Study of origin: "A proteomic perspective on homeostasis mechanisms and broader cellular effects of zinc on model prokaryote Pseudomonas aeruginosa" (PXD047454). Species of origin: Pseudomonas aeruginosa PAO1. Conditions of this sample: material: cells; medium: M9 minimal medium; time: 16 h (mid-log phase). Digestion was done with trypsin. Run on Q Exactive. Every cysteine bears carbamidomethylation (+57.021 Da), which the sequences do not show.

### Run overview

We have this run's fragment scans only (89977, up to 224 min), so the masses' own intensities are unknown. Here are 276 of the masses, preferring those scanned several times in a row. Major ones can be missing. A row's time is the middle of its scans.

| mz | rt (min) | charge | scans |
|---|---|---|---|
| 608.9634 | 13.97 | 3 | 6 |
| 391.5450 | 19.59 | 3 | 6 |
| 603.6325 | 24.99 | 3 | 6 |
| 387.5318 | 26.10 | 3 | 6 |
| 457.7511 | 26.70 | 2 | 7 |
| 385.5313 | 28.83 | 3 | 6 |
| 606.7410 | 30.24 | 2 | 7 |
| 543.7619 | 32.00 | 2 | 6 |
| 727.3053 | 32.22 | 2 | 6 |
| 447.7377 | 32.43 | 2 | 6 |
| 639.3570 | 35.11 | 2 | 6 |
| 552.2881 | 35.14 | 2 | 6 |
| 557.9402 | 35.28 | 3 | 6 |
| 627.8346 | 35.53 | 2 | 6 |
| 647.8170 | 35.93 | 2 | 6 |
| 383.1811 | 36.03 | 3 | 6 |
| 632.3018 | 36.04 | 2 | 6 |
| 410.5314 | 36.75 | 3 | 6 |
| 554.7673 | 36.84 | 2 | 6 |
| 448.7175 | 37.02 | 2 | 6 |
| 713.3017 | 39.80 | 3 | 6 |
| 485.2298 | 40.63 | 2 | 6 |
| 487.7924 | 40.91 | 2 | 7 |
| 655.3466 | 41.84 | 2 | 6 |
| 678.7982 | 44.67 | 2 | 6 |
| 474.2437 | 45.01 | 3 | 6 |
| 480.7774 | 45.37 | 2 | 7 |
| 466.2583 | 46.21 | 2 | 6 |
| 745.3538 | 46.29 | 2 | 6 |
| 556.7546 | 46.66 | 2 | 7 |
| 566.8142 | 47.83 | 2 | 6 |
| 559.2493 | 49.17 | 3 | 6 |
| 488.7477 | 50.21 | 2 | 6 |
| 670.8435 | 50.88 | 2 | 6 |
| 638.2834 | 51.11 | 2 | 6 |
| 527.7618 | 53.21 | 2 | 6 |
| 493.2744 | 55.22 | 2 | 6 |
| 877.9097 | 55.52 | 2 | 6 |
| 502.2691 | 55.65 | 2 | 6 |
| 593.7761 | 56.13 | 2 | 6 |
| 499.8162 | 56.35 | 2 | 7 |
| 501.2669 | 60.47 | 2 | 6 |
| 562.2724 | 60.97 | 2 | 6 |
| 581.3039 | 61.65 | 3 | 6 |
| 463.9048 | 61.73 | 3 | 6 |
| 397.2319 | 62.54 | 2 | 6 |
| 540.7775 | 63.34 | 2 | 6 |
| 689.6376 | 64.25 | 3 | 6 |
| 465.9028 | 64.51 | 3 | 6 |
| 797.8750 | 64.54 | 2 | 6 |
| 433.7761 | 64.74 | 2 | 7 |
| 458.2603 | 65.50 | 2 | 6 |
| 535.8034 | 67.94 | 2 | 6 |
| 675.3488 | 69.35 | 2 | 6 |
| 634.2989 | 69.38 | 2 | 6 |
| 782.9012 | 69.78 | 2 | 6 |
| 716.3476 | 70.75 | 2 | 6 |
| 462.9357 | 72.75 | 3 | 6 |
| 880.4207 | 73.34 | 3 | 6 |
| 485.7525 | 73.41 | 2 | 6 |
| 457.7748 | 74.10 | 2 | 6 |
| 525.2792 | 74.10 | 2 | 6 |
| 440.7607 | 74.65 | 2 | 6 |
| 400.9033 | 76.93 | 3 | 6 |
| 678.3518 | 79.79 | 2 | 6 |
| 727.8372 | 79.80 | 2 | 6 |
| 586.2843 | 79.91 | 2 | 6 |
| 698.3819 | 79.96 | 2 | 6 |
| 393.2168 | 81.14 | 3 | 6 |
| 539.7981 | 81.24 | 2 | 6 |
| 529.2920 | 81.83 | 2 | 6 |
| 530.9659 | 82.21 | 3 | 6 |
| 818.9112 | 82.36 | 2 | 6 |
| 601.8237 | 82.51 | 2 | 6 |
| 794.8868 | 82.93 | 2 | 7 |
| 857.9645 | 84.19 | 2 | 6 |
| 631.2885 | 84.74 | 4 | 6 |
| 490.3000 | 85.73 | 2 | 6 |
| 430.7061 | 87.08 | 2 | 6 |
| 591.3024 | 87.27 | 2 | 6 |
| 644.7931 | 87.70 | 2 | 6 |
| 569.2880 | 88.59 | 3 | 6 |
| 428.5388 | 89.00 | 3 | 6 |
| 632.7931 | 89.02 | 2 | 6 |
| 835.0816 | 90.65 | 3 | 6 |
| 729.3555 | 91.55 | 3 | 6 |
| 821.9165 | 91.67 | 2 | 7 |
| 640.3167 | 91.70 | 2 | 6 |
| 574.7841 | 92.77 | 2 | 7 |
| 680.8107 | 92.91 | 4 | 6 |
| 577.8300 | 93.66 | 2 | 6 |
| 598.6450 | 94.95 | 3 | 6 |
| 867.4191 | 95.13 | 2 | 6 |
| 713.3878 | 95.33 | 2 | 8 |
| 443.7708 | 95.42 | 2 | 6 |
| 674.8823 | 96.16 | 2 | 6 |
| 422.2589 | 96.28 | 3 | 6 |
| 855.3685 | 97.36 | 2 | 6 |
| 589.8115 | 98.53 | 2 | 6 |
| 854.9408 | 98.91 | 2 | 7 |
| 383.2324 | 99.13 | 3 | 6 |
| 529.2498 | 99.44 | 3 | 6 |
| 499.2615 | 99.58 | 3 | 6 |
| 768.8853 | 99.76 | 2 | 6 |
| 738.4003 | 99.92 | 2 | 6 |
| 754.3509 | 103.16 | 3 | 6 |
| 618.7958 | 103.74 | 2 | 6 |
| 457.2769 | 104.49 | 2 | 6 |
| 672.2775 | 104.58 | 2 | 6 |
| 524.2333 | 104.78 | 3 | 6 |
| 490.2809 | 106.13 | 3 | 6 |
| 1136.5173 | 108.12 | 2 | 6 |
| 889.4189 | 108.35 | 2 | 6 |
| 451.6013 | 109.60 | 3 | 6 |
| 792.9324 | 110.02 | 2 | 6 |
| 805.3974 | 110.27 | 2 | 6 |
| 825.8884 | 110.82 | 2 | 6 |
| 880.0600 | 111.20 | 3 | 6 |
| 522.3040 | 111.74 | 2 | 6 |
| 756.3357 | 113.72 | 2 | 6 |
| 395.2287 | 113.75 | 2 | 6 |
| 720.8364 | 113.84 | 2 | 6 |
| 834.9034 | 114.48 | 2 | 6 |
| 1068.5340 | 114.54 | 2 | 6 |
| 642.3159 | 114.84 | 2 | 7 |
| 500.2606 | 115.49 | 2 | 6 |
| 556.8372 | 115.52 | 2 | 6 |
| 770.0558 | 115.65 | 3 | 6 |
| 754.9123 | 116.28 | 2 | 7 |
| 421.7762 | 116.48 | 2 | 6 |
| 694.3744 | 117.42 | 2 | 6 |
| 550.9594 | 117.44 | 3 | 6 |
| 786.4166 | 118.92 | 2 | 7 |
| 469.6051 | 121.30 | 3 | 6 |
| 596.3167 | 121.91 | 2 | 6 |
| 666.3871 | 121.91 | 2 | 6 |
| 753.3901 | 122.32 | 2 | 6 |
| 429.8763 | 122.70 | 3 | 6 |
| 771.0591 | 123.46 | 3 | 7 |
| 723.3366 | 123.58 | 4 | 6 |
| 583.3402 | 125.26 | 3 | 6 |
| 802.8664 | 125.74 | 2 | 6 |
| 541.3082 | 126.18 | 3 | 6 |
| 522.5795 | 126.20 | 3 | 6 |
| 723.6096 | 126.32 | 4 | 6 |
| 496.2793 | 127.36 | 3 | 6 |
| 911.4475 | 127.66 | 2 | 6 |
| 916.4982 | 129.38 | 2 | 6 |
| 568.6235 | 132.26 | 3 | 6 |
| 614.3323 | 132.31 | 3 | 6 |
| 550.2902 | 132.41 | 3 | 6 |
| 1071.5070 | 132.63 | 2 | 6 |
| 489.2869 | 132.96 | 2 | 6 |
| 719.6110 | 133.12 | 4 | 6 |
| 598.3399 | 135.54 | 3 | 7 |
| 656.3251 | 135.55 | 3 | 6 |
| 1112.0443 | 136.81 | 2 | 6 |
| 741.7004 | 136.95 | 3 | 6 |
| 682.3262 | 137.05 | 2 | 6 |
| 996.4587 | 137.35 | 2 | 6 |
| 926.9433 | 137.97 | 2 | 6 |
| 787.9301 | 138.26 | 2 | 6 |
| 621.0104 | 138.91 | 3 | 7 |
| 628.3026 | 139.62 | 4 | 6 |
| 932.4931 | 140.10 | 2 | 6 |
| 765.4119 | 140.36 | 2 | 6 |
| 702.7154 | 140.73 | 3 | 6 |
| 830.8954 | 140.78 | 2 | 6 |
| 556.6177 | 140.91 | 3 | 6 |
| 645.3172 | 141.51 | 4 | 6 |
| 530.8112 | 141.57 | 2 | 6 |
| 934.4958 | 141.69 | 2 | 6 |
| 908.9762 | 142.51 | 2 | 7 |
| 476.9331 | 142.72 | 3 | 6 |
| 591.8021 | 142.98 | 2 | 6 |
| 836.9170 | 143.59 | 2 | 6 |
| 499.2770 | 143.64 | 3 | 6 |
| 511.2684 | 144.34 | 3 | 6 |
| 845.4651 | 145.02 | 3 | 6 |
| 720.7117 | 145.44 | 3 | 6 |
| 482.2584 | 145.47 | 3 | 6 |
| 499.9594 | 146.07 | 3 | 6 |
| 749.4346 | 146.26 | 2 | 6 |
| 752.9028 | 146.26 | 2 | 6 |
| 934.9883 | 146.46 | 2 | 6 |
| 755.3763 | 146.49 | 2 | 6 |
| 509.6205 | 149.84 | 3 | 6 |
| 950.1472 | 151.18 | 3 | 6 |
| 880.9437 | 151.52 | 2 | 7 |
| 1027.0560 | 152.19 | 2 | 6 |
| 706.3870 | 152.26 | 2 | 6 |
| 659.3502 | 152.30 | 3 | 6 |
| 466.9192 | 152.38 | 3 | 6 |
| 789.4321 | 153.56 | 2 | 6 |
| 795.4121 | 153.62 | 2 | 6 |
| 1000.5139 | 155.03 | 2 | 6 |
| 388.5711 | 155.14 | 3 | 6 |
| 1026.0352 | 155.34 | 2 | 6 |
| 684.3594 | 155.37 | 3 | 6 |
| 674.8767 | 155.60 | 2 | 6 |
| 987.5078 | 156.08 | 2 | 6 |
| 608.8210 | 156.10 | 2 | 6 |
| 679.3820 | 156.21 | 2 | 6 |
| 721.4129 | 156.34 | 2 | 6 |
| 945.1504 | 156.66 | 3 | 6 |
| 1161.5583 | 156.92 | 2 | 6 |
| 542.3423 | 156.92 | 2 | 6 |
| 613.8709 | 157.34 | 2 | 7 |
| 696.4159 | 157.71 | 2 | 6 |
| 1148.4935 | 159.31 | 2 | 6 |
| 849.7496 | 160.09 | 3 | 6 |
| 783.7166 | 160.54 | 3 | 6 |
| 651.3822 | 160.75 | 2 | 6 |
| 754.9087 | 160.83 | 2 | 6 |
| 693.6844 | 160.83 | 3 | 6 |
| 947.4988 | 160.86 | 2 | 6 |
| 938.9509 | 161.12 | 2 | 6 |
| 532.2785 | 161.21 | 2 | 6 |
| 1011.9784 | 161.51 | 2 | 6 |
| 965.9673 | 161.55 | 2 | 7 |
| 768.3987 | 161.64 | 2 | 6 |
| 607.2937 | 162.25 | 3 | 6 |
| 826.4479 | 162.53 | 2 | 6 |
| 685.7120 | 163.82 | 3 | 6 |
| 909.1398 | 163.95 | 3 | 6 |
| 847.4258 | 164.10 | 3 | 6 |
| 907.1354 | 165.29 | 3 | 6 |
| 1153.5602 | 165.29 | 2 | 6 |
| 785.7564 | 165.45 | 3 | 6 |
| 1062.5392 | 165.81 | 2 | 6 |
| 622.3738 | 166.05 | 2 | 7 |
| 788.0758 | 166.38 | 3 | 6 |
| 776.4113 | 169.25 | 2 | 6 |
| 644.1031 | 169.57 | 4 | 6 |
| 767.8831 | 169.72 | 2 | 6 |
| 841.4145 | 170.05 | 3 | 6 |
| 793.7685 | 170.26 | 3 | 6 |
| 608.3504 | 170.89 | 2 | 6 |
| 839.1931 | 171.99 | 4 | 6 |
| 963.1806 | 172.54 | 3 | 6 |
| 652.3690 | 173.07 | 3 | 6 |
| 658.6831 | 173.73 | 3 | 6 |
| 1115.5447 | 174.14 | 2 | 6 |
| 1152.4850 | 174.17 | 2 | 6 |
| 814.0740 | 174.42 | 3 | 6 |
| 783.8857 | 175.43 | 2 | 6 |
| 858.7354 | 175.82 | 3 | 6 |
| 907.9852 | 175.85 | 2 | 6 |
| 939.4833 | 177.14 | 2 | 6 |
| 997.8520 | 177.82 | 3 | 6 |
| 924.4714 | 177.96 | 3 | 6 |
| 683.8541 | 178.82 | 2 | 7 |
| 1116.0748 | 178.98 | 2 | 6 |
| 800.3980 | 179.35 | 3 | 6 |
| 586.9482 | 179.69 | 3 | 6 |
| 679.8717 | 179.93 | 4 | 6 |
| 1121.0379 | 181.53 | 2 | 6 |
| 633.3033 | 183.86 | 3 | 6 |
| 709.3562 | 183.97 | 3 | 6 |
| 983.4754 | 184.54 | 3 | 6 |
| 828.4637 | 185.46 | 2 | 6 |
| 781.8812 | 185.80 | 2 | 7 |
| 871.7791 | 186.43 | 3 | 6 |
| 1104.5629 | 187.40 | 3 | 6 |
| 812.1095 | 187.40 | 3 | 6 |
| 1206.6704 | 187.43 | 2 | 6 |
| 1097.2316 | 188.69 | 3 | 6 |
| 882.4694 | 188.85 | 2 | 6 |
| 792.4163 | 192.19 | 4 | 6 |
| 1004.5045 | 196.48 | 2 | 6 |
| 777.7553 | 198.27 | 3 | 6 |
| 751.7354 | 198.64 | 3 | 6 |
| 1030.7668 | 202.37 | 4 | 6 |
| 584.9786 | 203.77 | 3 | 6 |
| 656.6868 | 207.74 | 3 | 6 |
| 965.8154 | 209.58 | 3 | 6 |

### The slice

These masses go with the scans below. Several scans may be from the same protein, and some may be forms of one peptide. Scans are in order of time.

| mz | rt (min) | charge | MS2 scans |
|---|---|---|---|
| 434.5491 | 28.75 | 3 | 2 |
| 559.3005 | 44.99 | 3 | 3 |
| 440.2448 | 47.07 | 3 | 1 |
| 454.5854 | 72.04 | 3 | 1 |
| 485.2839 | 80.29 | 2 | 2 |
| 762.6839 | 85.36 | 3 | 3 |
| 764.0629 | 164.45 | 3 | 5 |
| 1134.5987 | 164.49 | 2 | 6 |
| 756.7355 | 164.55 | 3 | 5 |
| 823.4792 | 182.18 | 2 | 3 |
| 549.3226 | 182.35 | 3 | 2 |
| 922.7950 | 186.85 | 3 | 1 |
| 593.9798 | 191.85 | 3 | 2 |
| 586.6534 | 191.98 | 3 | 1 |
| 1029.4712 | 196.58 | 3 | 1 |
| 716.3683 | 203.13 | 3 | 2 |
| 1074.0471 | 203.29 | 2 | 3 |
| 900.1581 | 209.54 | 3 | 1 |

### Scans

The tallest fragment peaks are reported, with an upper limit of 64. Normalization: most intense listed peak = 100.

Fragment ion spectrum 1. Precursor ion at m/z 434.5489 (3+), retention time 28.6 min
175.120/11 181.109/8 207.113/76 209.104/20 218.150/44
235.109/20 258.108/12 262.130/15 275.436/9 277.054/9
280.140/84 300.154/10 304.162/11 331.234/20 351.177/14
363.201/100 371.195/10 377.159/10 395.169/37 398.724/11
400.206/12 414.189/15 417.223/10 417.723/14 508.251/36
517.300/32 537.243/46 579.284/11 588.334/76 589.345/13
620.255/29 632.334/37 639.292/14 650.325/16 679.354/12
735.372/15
Identified fragments: none made
Matches: unassigned

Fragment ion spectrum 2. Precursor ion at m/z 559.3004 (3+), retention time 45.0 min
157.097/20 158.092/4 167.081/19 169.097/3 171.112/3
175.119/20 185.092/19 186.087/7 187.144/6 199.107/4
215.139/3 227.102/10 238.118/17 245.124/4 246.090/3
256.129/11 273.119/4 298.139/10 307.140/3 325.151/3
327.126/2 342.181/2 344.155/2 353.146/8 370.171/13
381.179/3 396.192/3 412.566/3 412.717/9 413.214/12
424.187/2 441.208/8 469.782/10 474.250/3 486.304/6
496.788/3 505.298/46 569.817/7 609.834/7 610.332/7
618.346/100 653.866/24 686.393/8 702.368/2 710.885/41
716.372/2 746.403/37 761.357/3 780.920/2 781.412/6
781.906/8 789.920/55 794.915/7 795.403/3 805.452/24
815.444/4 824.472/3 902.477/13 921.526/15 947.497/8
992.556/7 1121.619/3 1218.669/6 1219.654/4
Identified fragments:
175.12	y1 +R
486.30	y4 +PLT
469.78	y8(2+)
505.30	y9(2+) +A
569.82	y10(2+) +E
618.35	y11(2+) +P
653.87	y12(2+) +A
710.89	y13(2+) +N
746.40	y14(2+) +A
789.92	y15(2+) +S
185.09	b2 +PS
256.13	b3 +A
370.17	b4 +N
441.21	b5 +A
158.09	y1-NH3
824.47	y7-NH3
921.53	y8-NH3
992.56	y9-NH3
496.79	y9-NH3(2+)
609.83	y11-NH3(2+)
702.37	y13-NH3(2+)
780.92	y15-H2O(2+)
781.41	y15-NH3(2+)
167.08	b2-H2O
238.12	b3-H2O
353.15	b4-NH3
424.19	b5-NH3
157.10	a2
413.21	a5
169.10	int(AP)
186.09	int(AN)
187.14	int(LT-CO)
199.11	int(PE-CO)
215.14	int(LT)
227.10	int(PE)
273.12	int(SAN)
298.14	int(APE)
344.16	int(SANA)
610.33	y11-NH3(2+) 13C
Matches:
1. PSANAPEAPAQRPLTR (confident, 99%)
Protein: Probable major facilitator superfamily (MFS) transporter (PA5370, Q9HTJ4)

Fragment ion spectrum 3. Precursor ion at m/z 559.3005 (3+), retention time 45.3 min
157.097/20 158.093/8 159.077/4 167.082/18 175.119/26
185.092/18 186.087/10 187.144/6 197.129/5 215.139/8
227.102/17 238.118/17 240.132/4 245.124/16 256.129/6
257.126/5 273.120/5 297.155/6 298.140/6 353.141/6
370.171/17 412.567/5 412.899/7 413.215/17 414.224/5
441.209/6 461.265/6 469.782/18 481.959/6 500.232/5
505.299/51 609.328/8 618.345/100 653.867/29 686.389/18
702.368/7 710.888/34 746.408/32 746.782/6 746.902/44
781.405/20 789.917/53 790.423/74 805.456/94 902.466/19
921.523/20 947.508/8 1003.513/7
The same precursor as scan 2 and at about the same time. The peaks in common include scan 2's y1, y8(2+), y9(2+), y11(2+), y12(2+), y13(2+), y14(2+) and y15(2+).
Identified fragments:
175.12	y1 +R
469.78	y8(2+)
505.30	y9(2+) +A
618.35	y11(2+) +PE
653.87	y12(2+) +A
710.89	y13(2+) +N
746.41	y14(2+) +A
789.92	y15(2+) +S
185.09	b2 +PS
256.13	b3 +A
370.17	b4 +N
441.21	b5 +A
158.09	y1-NH3
921.52	y8-NH3
461.27	y8-NH3(2+)
702.37	y13-NH3(2+)
781.41	y15-NH3(2+)
167.08	b2-H2O
238.12	b3-H2O
353.14	b4-NH3
157.10	a2
413.22	a5
159.08	int(SA)
186.09	int(AN)
187.14	int(LT-CO)
197.13	int(LT-H2O)
215.14	int(LT)
227.10	int(PE)
240.13	int(APA)
257.13	int(ANA)
273.12	int(SAN)
297.16	int(PAQ)
298.14	int(APE)
790.42	y15(2+) 13C
Matches:
1. PSANAPEAPAQRPLTR (confident, 99%)
Protein: Probable major facilitator superfamily (MFS) transporter (PA5370, Q9HTJ4)

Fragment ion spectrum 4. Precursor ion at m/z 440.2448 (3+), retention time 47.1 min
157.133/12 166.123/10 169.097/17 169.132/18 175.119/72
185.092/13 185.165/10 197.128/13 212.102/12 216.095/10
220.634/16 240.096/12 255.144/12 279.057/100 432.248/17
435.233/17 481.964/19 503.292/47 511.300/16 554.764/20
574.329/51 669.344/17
Identified fragments: none made
Matches: no reliable match

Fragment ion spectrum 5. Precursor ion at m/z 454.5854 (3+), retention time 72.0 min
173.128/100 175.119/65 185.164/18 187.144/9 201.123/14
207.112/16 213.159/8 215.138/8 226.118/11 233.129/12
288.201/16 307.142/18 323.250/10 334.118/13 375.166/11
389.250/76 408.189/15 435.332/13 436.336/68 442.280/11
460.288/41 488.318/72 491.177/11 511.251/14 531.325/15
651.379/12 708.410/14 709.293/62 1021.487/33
Identified fragments:
175.12	y1 +R
288.20	y2 +I
389.25	y3 +T
460.29	y4 +A
531.33	y5 +A
1021.49	y9
511.25	y9(2+)
213.16	b2 +VL
442.28	y4-H2O
185.16	a2
491.18	int(PYDD)
Matches:
1. VLKPYDDAATIR (confident, 99%)
Protein: Membrane-bound lytic murein transglycosylase A (PA1222, Q9I4B6)

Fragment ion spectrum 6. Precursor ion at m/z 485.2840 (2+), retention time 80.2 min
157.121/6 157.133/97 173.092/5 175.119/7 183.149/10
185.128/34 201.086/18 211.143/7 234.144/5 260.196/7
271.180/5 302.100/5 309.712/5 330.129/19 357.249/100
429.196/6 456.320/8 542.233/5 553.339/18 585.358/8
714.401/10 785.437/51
Identified fragments:
260.20	y2 +LK
357.25	y3 +P
456.32	y4 +V
585.36	y5 +E
714.40	y6 +E
785.44	y7 +A
185.13	b2 +AL
157.13	a2
173.09	int(AE-CO)
183.15	int(PL-CO)
201.09	int(AE)
211.14	int(PL)
330.13	int(AEE)
429.20	int(AEEV)
Matches:
1. ALAEEVPLK (confident, 99%)
Protein: Probable major facilitator superfamily (MFS) transporter (PA5370, Q9HTJ4)

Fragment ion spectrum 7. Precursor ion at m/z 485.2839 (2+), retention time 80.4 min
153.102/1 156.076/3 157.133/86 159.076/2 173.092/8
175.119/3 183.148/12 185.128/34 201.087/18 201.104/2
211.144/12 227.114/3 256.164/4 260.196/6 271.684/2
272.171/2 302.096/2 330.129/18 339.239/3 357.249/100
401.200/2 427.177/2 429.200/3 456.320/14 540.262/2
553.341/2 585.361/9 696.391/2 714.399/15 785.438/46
Same precursor as scan 6 and at about the same time. Recurring here: that scan's b2, y2, y3, y4, y5, y6 and y7.
Identified fragments:
260.20	y2 +LK
357.25	y3 +P
456.32	y4 +V
585.36	y5 +E
714.40	y6 +E
785.44	y7 +A
185.13	b2 +AL
256.16	b3 +A
339.24	y3-H2O
696.39	y6-H2O
157.13	a2
173.09	int(AE-CO)
183.15	int(PL-CO)
201.09	int(AE)
211.14	int(PL)
330.13	int(AEE)
429.20	int(AEEV)
Matches:
1. ALAEEVPLK (confident, 99%)
Protein: Probable major facilitator superfamily (MFS) transporter (PA5370, Q9HTJ4)

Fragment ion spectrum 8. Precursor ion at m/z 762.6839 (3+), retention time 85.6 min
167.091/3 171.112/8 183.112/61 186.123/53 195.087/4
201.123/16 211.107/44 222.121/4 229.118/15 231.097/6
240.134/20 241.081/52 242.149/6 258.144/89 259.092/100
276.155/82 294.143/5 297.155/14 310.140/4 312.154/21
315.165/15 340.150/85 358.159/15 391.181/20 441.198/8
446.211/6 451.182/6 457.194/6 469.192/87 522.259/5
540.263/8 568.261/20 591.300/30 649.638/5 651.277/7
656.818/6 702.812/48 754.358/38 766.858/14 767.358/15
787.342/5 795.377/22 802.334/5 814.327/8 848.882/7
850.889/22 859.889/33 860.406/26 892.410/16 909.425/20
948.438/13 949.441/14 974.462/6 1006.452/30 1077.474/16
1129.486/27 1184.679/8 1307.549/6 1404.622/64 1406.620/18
Identified fragments:
276.16	y2 +EK
391.18	y3 +D
591.30	y5 +SI
754.36	y6 +Y
446.21	y7(2+) +H
948.44	y8 +G
1077.47	y9 +E
1307.55	y11 +TE
1404.62	y12 +P
702.81	y12(2+)
795.38	y14(2+) +GK
859.89	y15(2+) +E
909.43	y16(2+) +V
649.64	y17(3+) +E
211.11	b2 +(-17.03)-QV
340.15	b3 +E
469.19	b4 +E
568.26	b5 +V
258.14	y2-H2O
850.89	y15-H2O(2+)
451.18	b4-H2O
183.11	a2
312.15	a3
441.20	a4
540.26	a5
167.09	int(GH-CO)
186.12	int(GK)
195.09	int(GH)
201.12	int(SI)
229.12	int(VE)
231.10	int(TE)
241.08	int(EE-H2O)
259.09	int(EE)
297.16	int(EGK-H2O)
315.17	int(EGK)
358.16	int(VEE)
457.19	int(PTEE)
949.44	y8 13C
Matches:
1. (-17.03)-QVEEVEGKPTEEGHYSIDEK (confident, 99%)
Protein: Protein translocase subunit SecA (secA, Q9LCT3)

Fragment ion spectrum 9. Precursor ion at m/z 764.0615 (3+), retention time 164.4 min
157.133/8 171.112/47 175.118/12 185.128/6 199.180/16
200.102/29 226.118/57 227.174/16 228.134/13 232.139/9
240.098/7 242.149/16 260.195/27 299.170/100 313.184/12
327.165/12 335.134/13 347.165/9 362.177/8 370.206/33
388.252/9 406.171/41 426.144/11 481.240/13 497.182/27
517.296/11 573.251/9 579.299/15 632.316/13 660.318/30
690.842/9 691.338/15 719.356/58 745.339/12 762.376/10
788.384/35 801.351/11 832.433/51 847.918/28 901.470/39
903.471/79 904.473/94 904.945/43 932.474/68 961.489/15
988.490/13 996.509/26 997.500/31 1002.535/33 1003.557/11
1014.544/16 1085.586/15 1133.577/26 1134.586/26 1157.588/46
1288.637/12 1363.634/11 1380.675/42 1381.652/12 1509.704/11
Identified fragments:
260.20	y2 +LK
388.25	y3 +Q
517.30	y4 +E
632.32	y5 +D
719.36	y6 +S
832.43	y7 +L
903.47	y8 +A
1002.54	y9 +V
1133.58	y10 +M
1509.70	y13 +E(+21.98)PQ
996.51	y18(2+)
171.11	b2 +AV
299.17	b3 +Q
370.21	b4 +A
932.47	b9
1157.59	b11 +PQ
1288.64	b12 +M
157.13	int(AI-CO)
185.13	int(AI)
200.10	int(QA)
226.12	int(PQ)
228.13	int(VQ)
242.15	int(QL)
313.18	int(QAI)
1134.59	y10 13C
Matches:
1. AVQAINALEPQMVALSDEQLK plus a sodium ion in place of a proton (+21.982 Da), site not determined (fairly confident, 90%)
Protein: Protein translocase subunit SecA (secA, Q9LCT3)

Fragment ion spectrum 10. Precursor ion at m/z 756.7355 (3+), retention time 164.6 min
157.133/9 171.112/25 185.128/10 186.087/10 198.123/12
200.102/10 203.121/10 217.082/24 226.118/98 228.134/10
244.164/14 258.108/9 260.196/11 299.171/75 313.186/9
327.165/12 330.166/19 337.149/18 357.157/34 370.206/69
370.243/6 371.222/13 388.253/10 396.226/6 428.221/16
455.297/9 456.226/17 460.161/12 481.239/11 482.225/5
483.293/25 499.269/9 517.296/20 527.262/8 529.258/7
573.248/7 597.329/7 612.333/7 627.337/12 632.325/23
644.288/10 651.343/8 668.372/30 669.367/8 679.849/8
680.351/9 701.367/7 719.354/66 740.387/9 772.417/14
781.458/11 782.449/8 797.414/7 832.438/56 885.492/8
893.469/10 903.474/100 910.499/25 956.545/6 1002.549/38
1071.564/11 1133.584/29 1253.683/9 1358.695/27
Relative to scan 9, the neutral mass is about 21.98 Da lighter. The peaks in common include scan 9's y3, y4, y5, y6, y7, y8, y9 and y10. Moved by the same mass: that scan's b9 to 910.50.
Identified fragments:
260.20	y2 +LK
388.25	y3 +Q
517.30	y4 +E
632.33	y5 +D
719.35	y6 +S
832.44	y7 +L
903.47	y8 +A
1002.55	y9 +V
1133.58	y10 +M
1358.70	y12 +PQ
679.85	y12(2+)
171.11	b2 +AV
299.17	b3 +Q
370.21	b4 +A
483.29	b5 +I
597.33	b6 +N
668.37	b7 +A
781.46	b8 +L
910.50	b9 +E
370.24	y3-H2O
371.22	y3-NH3
651.34	b7-NH3
455.30	a5
157.13	int(AI-CO)
185.13	int(AI)
186.09	int(NA)
198.12	int(PQ-CO)
200.10	int(QA)
226.12	int(PQ)
228.13	int(VQ)
258.11	int(EQ)
313.19	int(QAI)
357.16	int(PQM)
456.23	int(PQMV)
527.26	int(PQMVA)
680.35	y12(2+) 13C
Matches:
1. AVQAINALEPQMVALSDEQLK (confident, 99%)
Protein: Protein translocase subunit SecA (secA, Q9LCT3)

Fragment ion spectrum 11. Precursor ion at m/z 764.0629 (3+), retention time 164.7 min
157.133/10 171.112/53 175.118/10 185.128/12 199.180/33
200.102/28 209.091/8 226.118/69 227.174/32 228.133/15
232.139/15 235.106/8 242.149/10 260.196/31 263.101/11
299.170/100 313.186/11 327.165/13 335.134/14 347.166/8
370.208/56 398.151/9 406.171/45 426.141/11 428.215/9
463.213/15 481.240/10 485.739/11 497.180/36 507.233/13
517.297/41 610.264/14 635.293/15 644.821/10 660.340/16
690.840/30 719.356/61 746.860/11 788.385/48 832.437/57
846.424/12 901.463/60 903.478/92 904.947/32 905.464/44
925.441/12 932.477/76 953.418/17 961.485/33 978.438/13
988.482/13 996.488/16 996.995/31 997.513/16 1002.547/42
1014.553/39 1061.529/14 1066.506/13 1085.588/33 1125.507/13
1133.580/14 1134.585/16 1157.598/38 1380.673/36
The same precursor as scan 9 and at about the same time. Shared peaks include scan 9's b11, y2, y4, y6, y7, y8, y9 and y10.
Identified fragments:
260.20	y2 +LK
517.30	y4 +EQ
719.36	y6 +SD
832.44	y7 +L
903.48	y8 +A
1002.55	y9 +V
1133.58	y10 +M
171.11	b2 +AV
299.17	b3 +Q
370.21	b4 +A
932.48	b9
1157.60	b11 +PQ
746.86	y13-NH3(2+)
313.19	int(QAI)
1134.59	y10 13C
Matches:
1. AVQAINALEPQMVALSDEQLK, carrying a sodium ion in place of a proton (+21.982 Da) at an undetermined site (fairly confident, 90%)
Protein: Protein translocase subunit SecA (secA, Q9LCT3)

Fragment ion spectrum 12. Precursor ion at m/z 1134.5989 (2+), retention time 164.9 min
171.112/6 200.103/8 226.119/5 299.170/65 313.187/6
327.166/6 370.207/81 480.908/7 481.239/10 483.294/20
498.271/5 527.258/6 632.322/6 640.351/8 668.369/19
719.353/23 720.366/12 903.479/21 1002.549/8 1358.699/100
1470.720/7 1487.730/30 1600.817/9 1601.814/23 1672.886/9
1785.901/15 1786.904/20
The same neutral mass as scan 10, at another charge and at about the same time. Shared peaks include scan 10's b4, b5, b7, y5, y6, y8, y9 and y12.
Identified fragments:
632.32	y5
719.35	y6 +S
903.48	y8 +AL
1002.55	y9 +V
1358.70	y12 +PQM
1487.73	y13 +E
1600.82	y14 +L
1785.90	y16 +NA
171.11	b2 +AV
299.17	b3 +Q
370.21	b4 +A
483.29	b5 +I
668.37	b7 +NA
1470.72	y13-NH3
200.10	int(QA)
226.12	int(PQ)
313.19	int(QAI)
1786.90	y16 13C
Matches:
1. AVQAINALEPQMVALSDEQLK (confident, 99%)
Protein: Protein translocase subunit SecA (secA, Q9LCT3)

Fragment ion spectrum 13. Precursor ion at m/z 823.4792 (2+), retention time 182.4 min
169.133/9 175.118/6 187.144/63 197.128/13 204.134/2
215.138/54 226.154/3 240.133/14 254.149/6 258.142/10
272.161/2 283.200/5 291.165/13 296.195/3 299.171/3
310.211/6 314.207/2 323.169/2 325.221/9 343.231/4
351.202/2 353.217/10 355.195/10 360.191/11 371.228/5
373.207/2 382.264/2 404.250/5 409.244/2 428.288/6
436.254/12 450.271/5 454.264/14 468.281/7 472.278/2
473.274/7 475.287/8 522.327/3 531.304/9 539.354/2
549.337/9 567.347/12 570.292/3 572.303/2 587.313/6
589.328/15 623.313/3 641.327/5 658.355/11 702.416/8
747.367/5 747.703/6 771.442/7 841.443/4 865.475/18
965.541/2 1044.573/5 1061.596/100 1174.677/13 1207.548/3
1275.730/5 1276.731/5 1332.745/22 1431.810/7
Identified fragments:
204.13	y2 +GK
291.17	y3 +S
404.25	y4 +L
475.29	y5 +A
589.33	y6 +N
702.42	y7 +L
865.48	y8 +Y
1061.60	y10 +PV
531.30	y10(2+)
1174.68	y11 +L
1275.73	y12 +T
1332.75	y13 +G
1431.81	y14 +V
215.14	b2 +TL
314.21	b3 +V
371.23	b4 +G
472.28	b5 +T
572.30	y6-NH3
1044.57	y10-NH3
197.13	b2-H2O
296.20	b3-H2O
353.22	b4-H2O
454.26	b5-H2O
567.35	b6-H2O
187.14	a2
343.23	a4
240.13	int(VGT-H2O)
254.15	int(GTL-H2O)
258.14	int(VGT)
272.16	int(GTL)
299.17	int(LNA)
310.21	int(LPV)
360.19	int(PVY)
473.27	int(LPVY)
587.31	int(PVYLN)
658.36	int(PVYLNA)
1276.73	y12 13C
Matches:
1. TLVGTLPVYLNALSGK (confident, 99%)
Protein: Protein translocase subunit SecA (secA, Q9LCT3)

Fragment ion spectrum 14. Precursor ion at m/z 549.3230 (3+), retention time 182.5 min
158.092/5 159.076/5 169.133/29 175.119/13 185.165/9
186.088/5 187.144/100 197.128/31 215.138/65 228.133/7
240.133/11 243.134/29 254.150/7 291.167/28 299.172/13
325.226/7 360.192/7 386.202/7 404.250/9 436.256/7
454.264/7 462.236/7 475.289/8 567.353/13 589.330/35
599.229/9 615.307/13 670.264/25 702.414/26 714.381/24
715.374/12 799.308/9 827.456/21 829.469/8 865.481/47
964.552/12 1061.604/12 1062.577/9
Same neutral mass as scan 13, in a different charge state and at about the same time. Recurring here: scan 13's b2, y3, y4, y5, y6, y7, y8 and y10.
Identified fragments:
291.17	y3 +SGK
404.25	y4 +L
475.29	y5 +A
589.33	y6 +N
702.41	y7 +L
865.48	y8 +Y
964.55	y9 +V
1061.60	y10 +P
215.14	b2 +TL
197.13	b2-H2O
454.26	b5-H2O
567.35	b6-H2O
187.14	a2
158.09	int(NA-CO)
159.08	int(GT)
186.09	int(NA)
228.13	int(LN)
299.17	int(LNA)
360.19	int(PVY)
386.20	int(NALS)
462.24	int(YLNA)
Matches:
1. TLVGTLPVYLNALSGK (confident, 99%)
Protein: Protein translocase subunit SecA (secA, Q9LCT3)

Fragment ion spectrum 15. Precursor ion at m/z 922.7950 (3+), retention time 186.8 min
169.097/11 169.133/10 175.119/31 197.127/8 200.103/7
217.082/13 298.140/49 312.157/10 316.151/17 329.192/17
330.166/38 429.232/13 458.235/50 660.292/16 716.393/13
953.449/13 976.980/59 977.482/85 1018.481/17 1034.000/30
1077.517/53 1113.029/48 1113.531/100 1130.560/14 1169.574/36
Identified fragments:
175.12	y1 +R
329.19	y3 +GP
458.24	y4 +E
660.29	y6 +SD
976.98	y17(2+)
1034.00	y18(2+) +N
1077.52	y19(2+) +S
1113.03	y20(2+) +A
1169.57	y21(2+) +L
316.15	b3 +VSE
429.23	b4 +L
169.10	b2-H2O
298.14	b3-H2O
217.08	int(SE)
312.16	int(SEL-H2O)
330.17	int(SEL)
977.48	y17(2+) 13C
1113.53	y20(2+) 13C
Matches:
1. VSELLASNPSFVFFSLRPDSDEGPR (fairly confident, 90%)
Protein: Membrane-bound lytic murein transglycosylase A (PA1222, Q9I4B6)

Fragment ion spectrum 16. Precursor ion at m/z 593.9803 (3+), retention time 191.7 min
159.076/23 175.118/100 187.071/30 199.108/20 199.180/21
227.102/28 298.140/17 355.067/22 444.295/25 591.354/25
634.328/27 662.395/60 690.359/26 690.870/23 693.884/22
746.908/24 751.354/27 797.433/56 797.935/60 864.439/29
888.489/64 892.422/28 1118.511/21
Identified fragments:
175.12	y1 +R
444.30	y4 +AVV
591.35	y5 +F
662.40	y6 +A
888.49	y8 +PE
690.36	y12(2+)
746.91	y13(2+) +L
797.43	y14(2+) +T
187.07	b2 +GE
159.08	a2
199.11	int(PE-CO)
227.10	int(PE)
298.14	int(PEA)
797.94	y14(2+) 13C
Matches:
1. GETLDQLLPEAFAVVR plus a sodium ion in place of a proton (+21.982 Da), site not determined (fairly confident, 90%)
Protein: Protein translocase subunit SecA (secA, Q9LCT3)

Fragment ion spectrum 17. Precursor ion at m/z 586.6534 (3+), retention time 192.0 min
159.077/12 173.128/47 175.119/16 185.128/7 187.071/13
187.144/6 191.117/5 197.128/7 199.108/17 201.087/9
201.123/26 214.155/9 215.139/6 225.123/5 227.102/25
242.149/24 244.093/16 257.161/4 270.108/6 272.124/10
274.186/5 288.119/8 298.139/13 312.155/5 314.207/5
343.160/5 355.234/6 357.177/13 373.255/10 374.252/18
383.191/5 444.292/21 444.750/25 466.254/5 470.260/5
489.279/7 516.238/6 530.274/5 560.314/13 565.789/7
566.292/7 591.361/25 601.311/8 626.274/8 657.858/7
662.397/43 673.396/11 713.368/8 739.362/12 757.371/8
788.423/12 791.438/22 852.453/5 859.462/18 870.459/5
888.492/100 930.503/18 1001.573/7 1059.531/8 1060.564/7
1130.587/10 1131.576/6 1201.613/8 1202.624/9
Against scan 16, the neutral mass is about 21.98 Da lighter. Recurring here: that scan's b2, y1, y4, y5, y6 and y8.
Identified fragments:
175.12	y1 +R
274.19	y2 +V
373.26	y3 +V
444.29	y4 +A
591.36	y5 +F
662.40	y6 +A
791.44	y7 +E
888.49	y8 +P
444.75	y8(2+)
1001.57	y9 +L
187.07	b2 +GE
288.12	b3 +T
757.37	b7
870.46	b8 +L
257.16	y2-NH3
270.11	b3-H2O
383.19	b4-H2O
626.27	b6-H2O
739.36	b7-H2O
159.08	a2
187.14	int(TL-CO)
197.13	int(TL-H2O)
199.11	int(PE-CO)
201.09	int(EA)
214.16	int(QL-CO)
215.14	int(TL)
227.10	int(PE)
242.15	int(QL)
244.09	int(DQ)
298.14	int(PEA)
355.23	int(QLL)
357.18	int(LDQ)
470.26	int(LDQL)
Matches:
1. GETLDQLLPEAFAVVR (confident, 99%)
Protein: Protein translocase subunit SecA (secA, Q9LCT3)
Probable co-eluting peptide: SLLQLAAEAADLADKAR (3+, m/z 585.99): b2 201.12, b3 314.21, y3 374.25, y4 489.28, y5 560.31, y6 673.40, y7 788.42, y8 859.46, y9 930.50, y12 1201.61

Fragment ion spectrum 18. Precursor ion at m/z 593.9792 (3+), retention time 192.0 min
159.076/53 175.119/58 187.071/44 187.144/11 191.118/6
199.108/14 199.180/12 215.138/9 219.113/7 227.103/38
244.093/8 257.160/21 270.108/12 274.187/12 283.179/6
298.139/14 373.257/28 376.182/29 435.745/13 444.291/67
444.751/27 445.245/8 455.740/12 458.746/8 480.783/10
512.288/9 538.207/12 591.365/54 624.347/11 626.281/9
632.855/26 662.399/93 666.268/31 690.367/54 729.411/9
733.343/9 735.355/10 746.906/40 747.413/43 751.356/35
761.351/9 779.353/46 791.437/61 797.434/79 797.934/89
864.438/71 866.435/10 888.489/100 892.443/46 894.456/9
The same precursor as scan 16 and at about the same time. Shared peaks include scan 16's y1, y4, y5, y6, y8, y12(2+), y13(2+) and y14(2+).
Identified fragments:
175.12	y1 +R
274.19	y2 +V
373.26	y3 +V
444.29	y4 +A
591.37	y5 +F
662.40	y6 +A
791.44	y7 +E
888.49	y8 +P
444.75	y8(2+)
690.37	y12(2+)
746.91	y13(2+) +L
797.43	y14(2+) +T
187.07	b2 +GE
538.21	b5 +TLD(+21.98)
666.27	b6 +Q
779.35	b7 +L
892.44	b8 +L
257.16	y2-NH3
435.75	y8-H2O(2+)
270.11	b3-H2O
761.35	b7-H2O
159.08	a2
751.36	a7
864.44	a8
187.14	int(TL-CO)
191.12	int(AF-CO)
199.11	int(PE-CO)
215.14	int(TL)
219.11	int(AF)
227.10	int(PE)
298.14	int(PEA)
747.41	y13(2+) 13C
797.93	y14(2+) 13C
Matches:
1. GETLDQLLPEAFAVVR with a sodium ion in place of a proton (+21.982 Da) (unlocalised) (fairly confident, 90%)
Protein: Protein translocase subunit SecA (secA, Q9LCT3)

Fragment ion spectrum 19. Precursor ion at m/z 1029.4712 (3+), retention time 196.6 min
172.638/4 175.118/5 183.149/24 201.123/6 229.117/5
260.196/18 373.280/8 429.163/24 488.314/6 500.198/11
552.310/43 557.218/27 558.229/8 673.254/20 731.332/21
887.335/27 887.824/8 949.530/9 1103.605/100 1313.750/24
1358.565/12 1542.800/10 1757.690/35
Identified fragments: none made
Matches: none found

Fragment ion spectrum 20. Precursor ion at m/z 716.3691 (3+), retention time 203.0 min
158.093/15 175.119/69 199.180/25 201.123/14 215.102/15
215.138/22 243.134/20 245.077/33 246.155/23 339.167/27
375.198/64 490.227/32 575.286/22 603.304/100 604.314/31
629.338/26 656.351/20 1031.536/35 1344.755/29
Identified fragments:
175.12	y1 +R
246.16	y2 +A
375.20	y3 +E
490.23	y4 +D
603.30	y5 +I
1031.54	y9
243.13	b2 +EL
575.29	b5 +NFA
158.09	y1-NH3
339.17	b3-H2O
215.14	a2
201.12	int(SI)
215.10	int(VD)
245.08	int(DE)
Matches:
1. ELNFAVVDEVDSILIDEAR (fairly confident, 90%)
Protein: Protein translocase subunit SecA (secA, Q9LCT3)

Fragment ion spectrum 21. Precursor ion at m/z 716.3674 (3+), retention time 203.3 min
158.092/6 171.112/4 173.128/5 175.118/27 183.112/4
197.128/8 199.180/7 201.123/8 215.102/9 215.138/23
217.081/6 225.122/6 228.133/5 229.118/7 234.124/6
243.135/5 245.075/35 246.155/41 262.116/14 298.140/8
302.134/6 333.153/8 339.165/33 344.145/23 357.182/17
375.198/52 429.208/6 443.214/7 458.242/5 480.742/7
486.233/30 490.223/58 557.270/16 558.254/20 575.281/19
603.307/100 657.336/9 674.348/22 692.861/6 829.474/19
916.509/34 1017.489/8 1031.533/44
Same precursor as scan 20 and at about the same time. Shared peaks include scan 20's b2, b5, y1, y2, y3, y4, y5 and y9.
Identified fragments:
175.12	y1 +R
246.16	y2 +A
375.20	y3 +E
490.22	y4 +D
603.31	y5 +I
829.47	y7 +IL
916.51	y8 +S
1031.53	y9 +D
243.14	b2 +EL
575.28	b5 +NFA
674.35	b6 +V
1017.49	b9 +VDE
158.09	y1-NH3
225.12	b2-H2O
339.17	b3-H2O
486.23	b4-H2O
557.27	b5-H2O
558.25	b5-NH3
215.14	a2
171.11	int(AV)
173.13	int(SI-CO)
183.11	int(SI-H2O)
201.12	int(SI)
215.10	int(VD)
217.08	int(DE-CO)
228.13	int(LN)
229.12	int(EV)
234.12	int(NF-CO)
245.08	int(DE)
262.12	int(NF)
302.13	int(VDS)
333.15	int(NFA)
344.15	int(VDE)
443.21	int(VVDE)
Matches:
1. ELNFAVVDEVDSILIDEAR (confident, 99%)
Protein: Protein translocase subunit SecA (secA, Q9LCT3)

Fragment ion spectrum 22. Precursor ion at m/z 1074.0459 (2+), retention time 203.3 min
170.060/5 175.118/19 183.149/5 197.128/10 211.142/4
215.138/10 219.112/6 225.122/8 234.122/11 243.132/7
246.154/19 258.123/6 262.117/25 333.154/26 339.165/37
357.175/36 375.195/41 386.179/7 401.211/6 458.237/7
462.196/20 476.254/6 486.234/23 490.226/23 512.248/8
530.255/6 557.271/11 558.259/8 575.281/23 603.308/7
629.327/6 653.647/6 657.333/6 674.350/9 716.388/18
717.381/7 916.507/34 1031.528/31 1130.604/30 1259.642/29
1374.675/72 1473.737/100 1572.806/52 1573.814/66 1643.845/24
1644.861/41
The same neutral mass as scan 21, at another charge and at about the same time. Shared peaks include that scan's b6, y1, y2, y3, y4, y5, y8 and y9.
Identified fragments:
175.12	y1 +R
246.15	y2 +A
375.20	y3 +E
490.23	y4 +D
603.31	y5 +I
716.39	y6 +L
916.51	y8 +SI
1031.53	y9 +D
1130.60	y10 +V
1259.64	y11 +E
1374.68	y12 +D
1473.74	y13 +V
1572.81	y14 +V
1643.85	y15 +A
243.13	b2 +EL
357.18	b3 +N
575.28	b5 +FA
674.35	b6 +V
225.12	b2-H2O
339.17	b3-H2O
486.23	b4-H2O
557.27	b5-H2O
558.26	b5-NH3
215.14	a2
219.11	int(FA)
234.12	int(NF-CO)
262.12	int(NF)
333.15	int(NFA)
1573.81	y14 13C
1644.86	y15 13C
Matches:
1. ELNFAVVDEVDSILIDEAR (confident, 99%)
Protein: Protein translocase subunit SecA (secA, Q9LCT3)

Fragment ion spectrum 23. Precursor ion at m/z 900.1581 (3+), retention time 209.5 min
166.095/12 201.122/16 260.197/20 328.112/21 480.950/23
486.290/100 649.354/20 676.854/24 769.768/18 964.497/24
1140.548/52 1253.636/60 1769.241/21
Identified fragments:
260.20	y2 +LK
486.29	y4 +PE
649.35	y5 +Y
964.50	y8 +ESV
1140.55	b11
1253.64	b12 +L
328.11	int(PDD)
Matches:
1. TPVPVYGVPDDLVVVALESVYPELK (fairly confident, 90%)
Protein: Membrane-bound lytic murein transglycosylase A (PA1222, Q9I4B6)

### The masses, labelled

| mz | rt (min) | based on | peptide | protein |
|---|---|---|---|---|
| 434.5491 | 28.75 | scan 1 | not assigned | - |
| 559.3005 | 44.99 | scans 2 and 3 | PSANAPEAPAQRPLTR | Probable major facilitator superfamily (MFS) transporter (Q9HTJ4) |
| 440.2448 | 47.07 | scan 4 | not assigned | - |
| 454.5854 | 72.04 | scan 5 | VLKPYDDAATIR | Membrane-bound lytic murein transglycosylase A (Q9I4B6) |
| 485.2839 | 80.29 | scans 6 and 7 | ALAEEVPLK | Probable major facilitator superfamily (MFS) transporter (Q9HTJ4) |
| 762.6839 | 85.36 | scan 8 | (-17.03)-QVEEVEGKPTEEGHYSIDEK | secA |
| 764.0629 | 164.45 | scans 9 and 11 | AVQAINALEPQMVALSDEQLK + a sodium ion in place of a proton (+21.982 Da) (site open) | secA |
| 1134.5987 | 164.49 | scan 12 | AVQAINALEPQMVALSDEQLK | secA |
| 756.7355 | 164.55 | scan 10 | AVQAINALEPQMVALSDEQLK | secA |
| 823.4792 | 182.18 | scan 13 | TLVGTLPVYLNALSGK | secA |
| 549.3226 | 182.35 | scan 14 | TLVGTLPVYLNALSGK | secA |
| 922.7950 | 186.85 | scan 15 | VSELLASNPSFVFFSLRPDSDEGPR | Membrane-bound lytic murein transglycosylase A (Q9I4B6) |
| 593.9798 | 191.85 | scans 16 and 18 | GETLDQLLPEAFAVVR, carrying a sodium ion in place of a proton (+21.982 Da) at an undetermined site | secA |
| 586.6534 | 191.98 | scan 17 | GETLDQLLPEAFAVVR | secA |
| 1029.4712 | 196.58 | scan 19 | not assigned | - |
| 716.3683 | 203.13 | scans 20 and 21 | ELNFAVVDEVDSILIDEAR | secA |
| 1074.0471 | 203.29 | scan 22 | ELNFAVVDEVDSILIDEAR | secA |
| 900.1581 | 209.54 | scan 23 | TPVPVYGVPDDLVVVALESVYPELK | Membrane-bound lytic murein transglycosylase A (Q9I4B6) |

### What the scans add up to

- Scans 2, 3, 6 and 7: 2 peptides of Probable major facilitator superfamily (MFS) transporter (PA5370, Q9HTJ4). These scans cover residues 2-17 and 232-240 of its 438 residues.
- Scans 5, 15 and 23: 3 peptides of Membrane-bound lytic murein transglycosylase A (PA1222, Q9I4B6). These scans cover residues 137-161, 173-184 and 267-291 of its 385 residues.
- Scans 8, 9, 10, 11, 12, 13, 14, 16, 17, 18, 20, 21 and 22: 5 peptides of Protein translocase subunit SecA (secA, Q9LCT3). These scans cover residues 24-44, 57-72, 109-124, 202-220 and 249-268 of its 916 residues.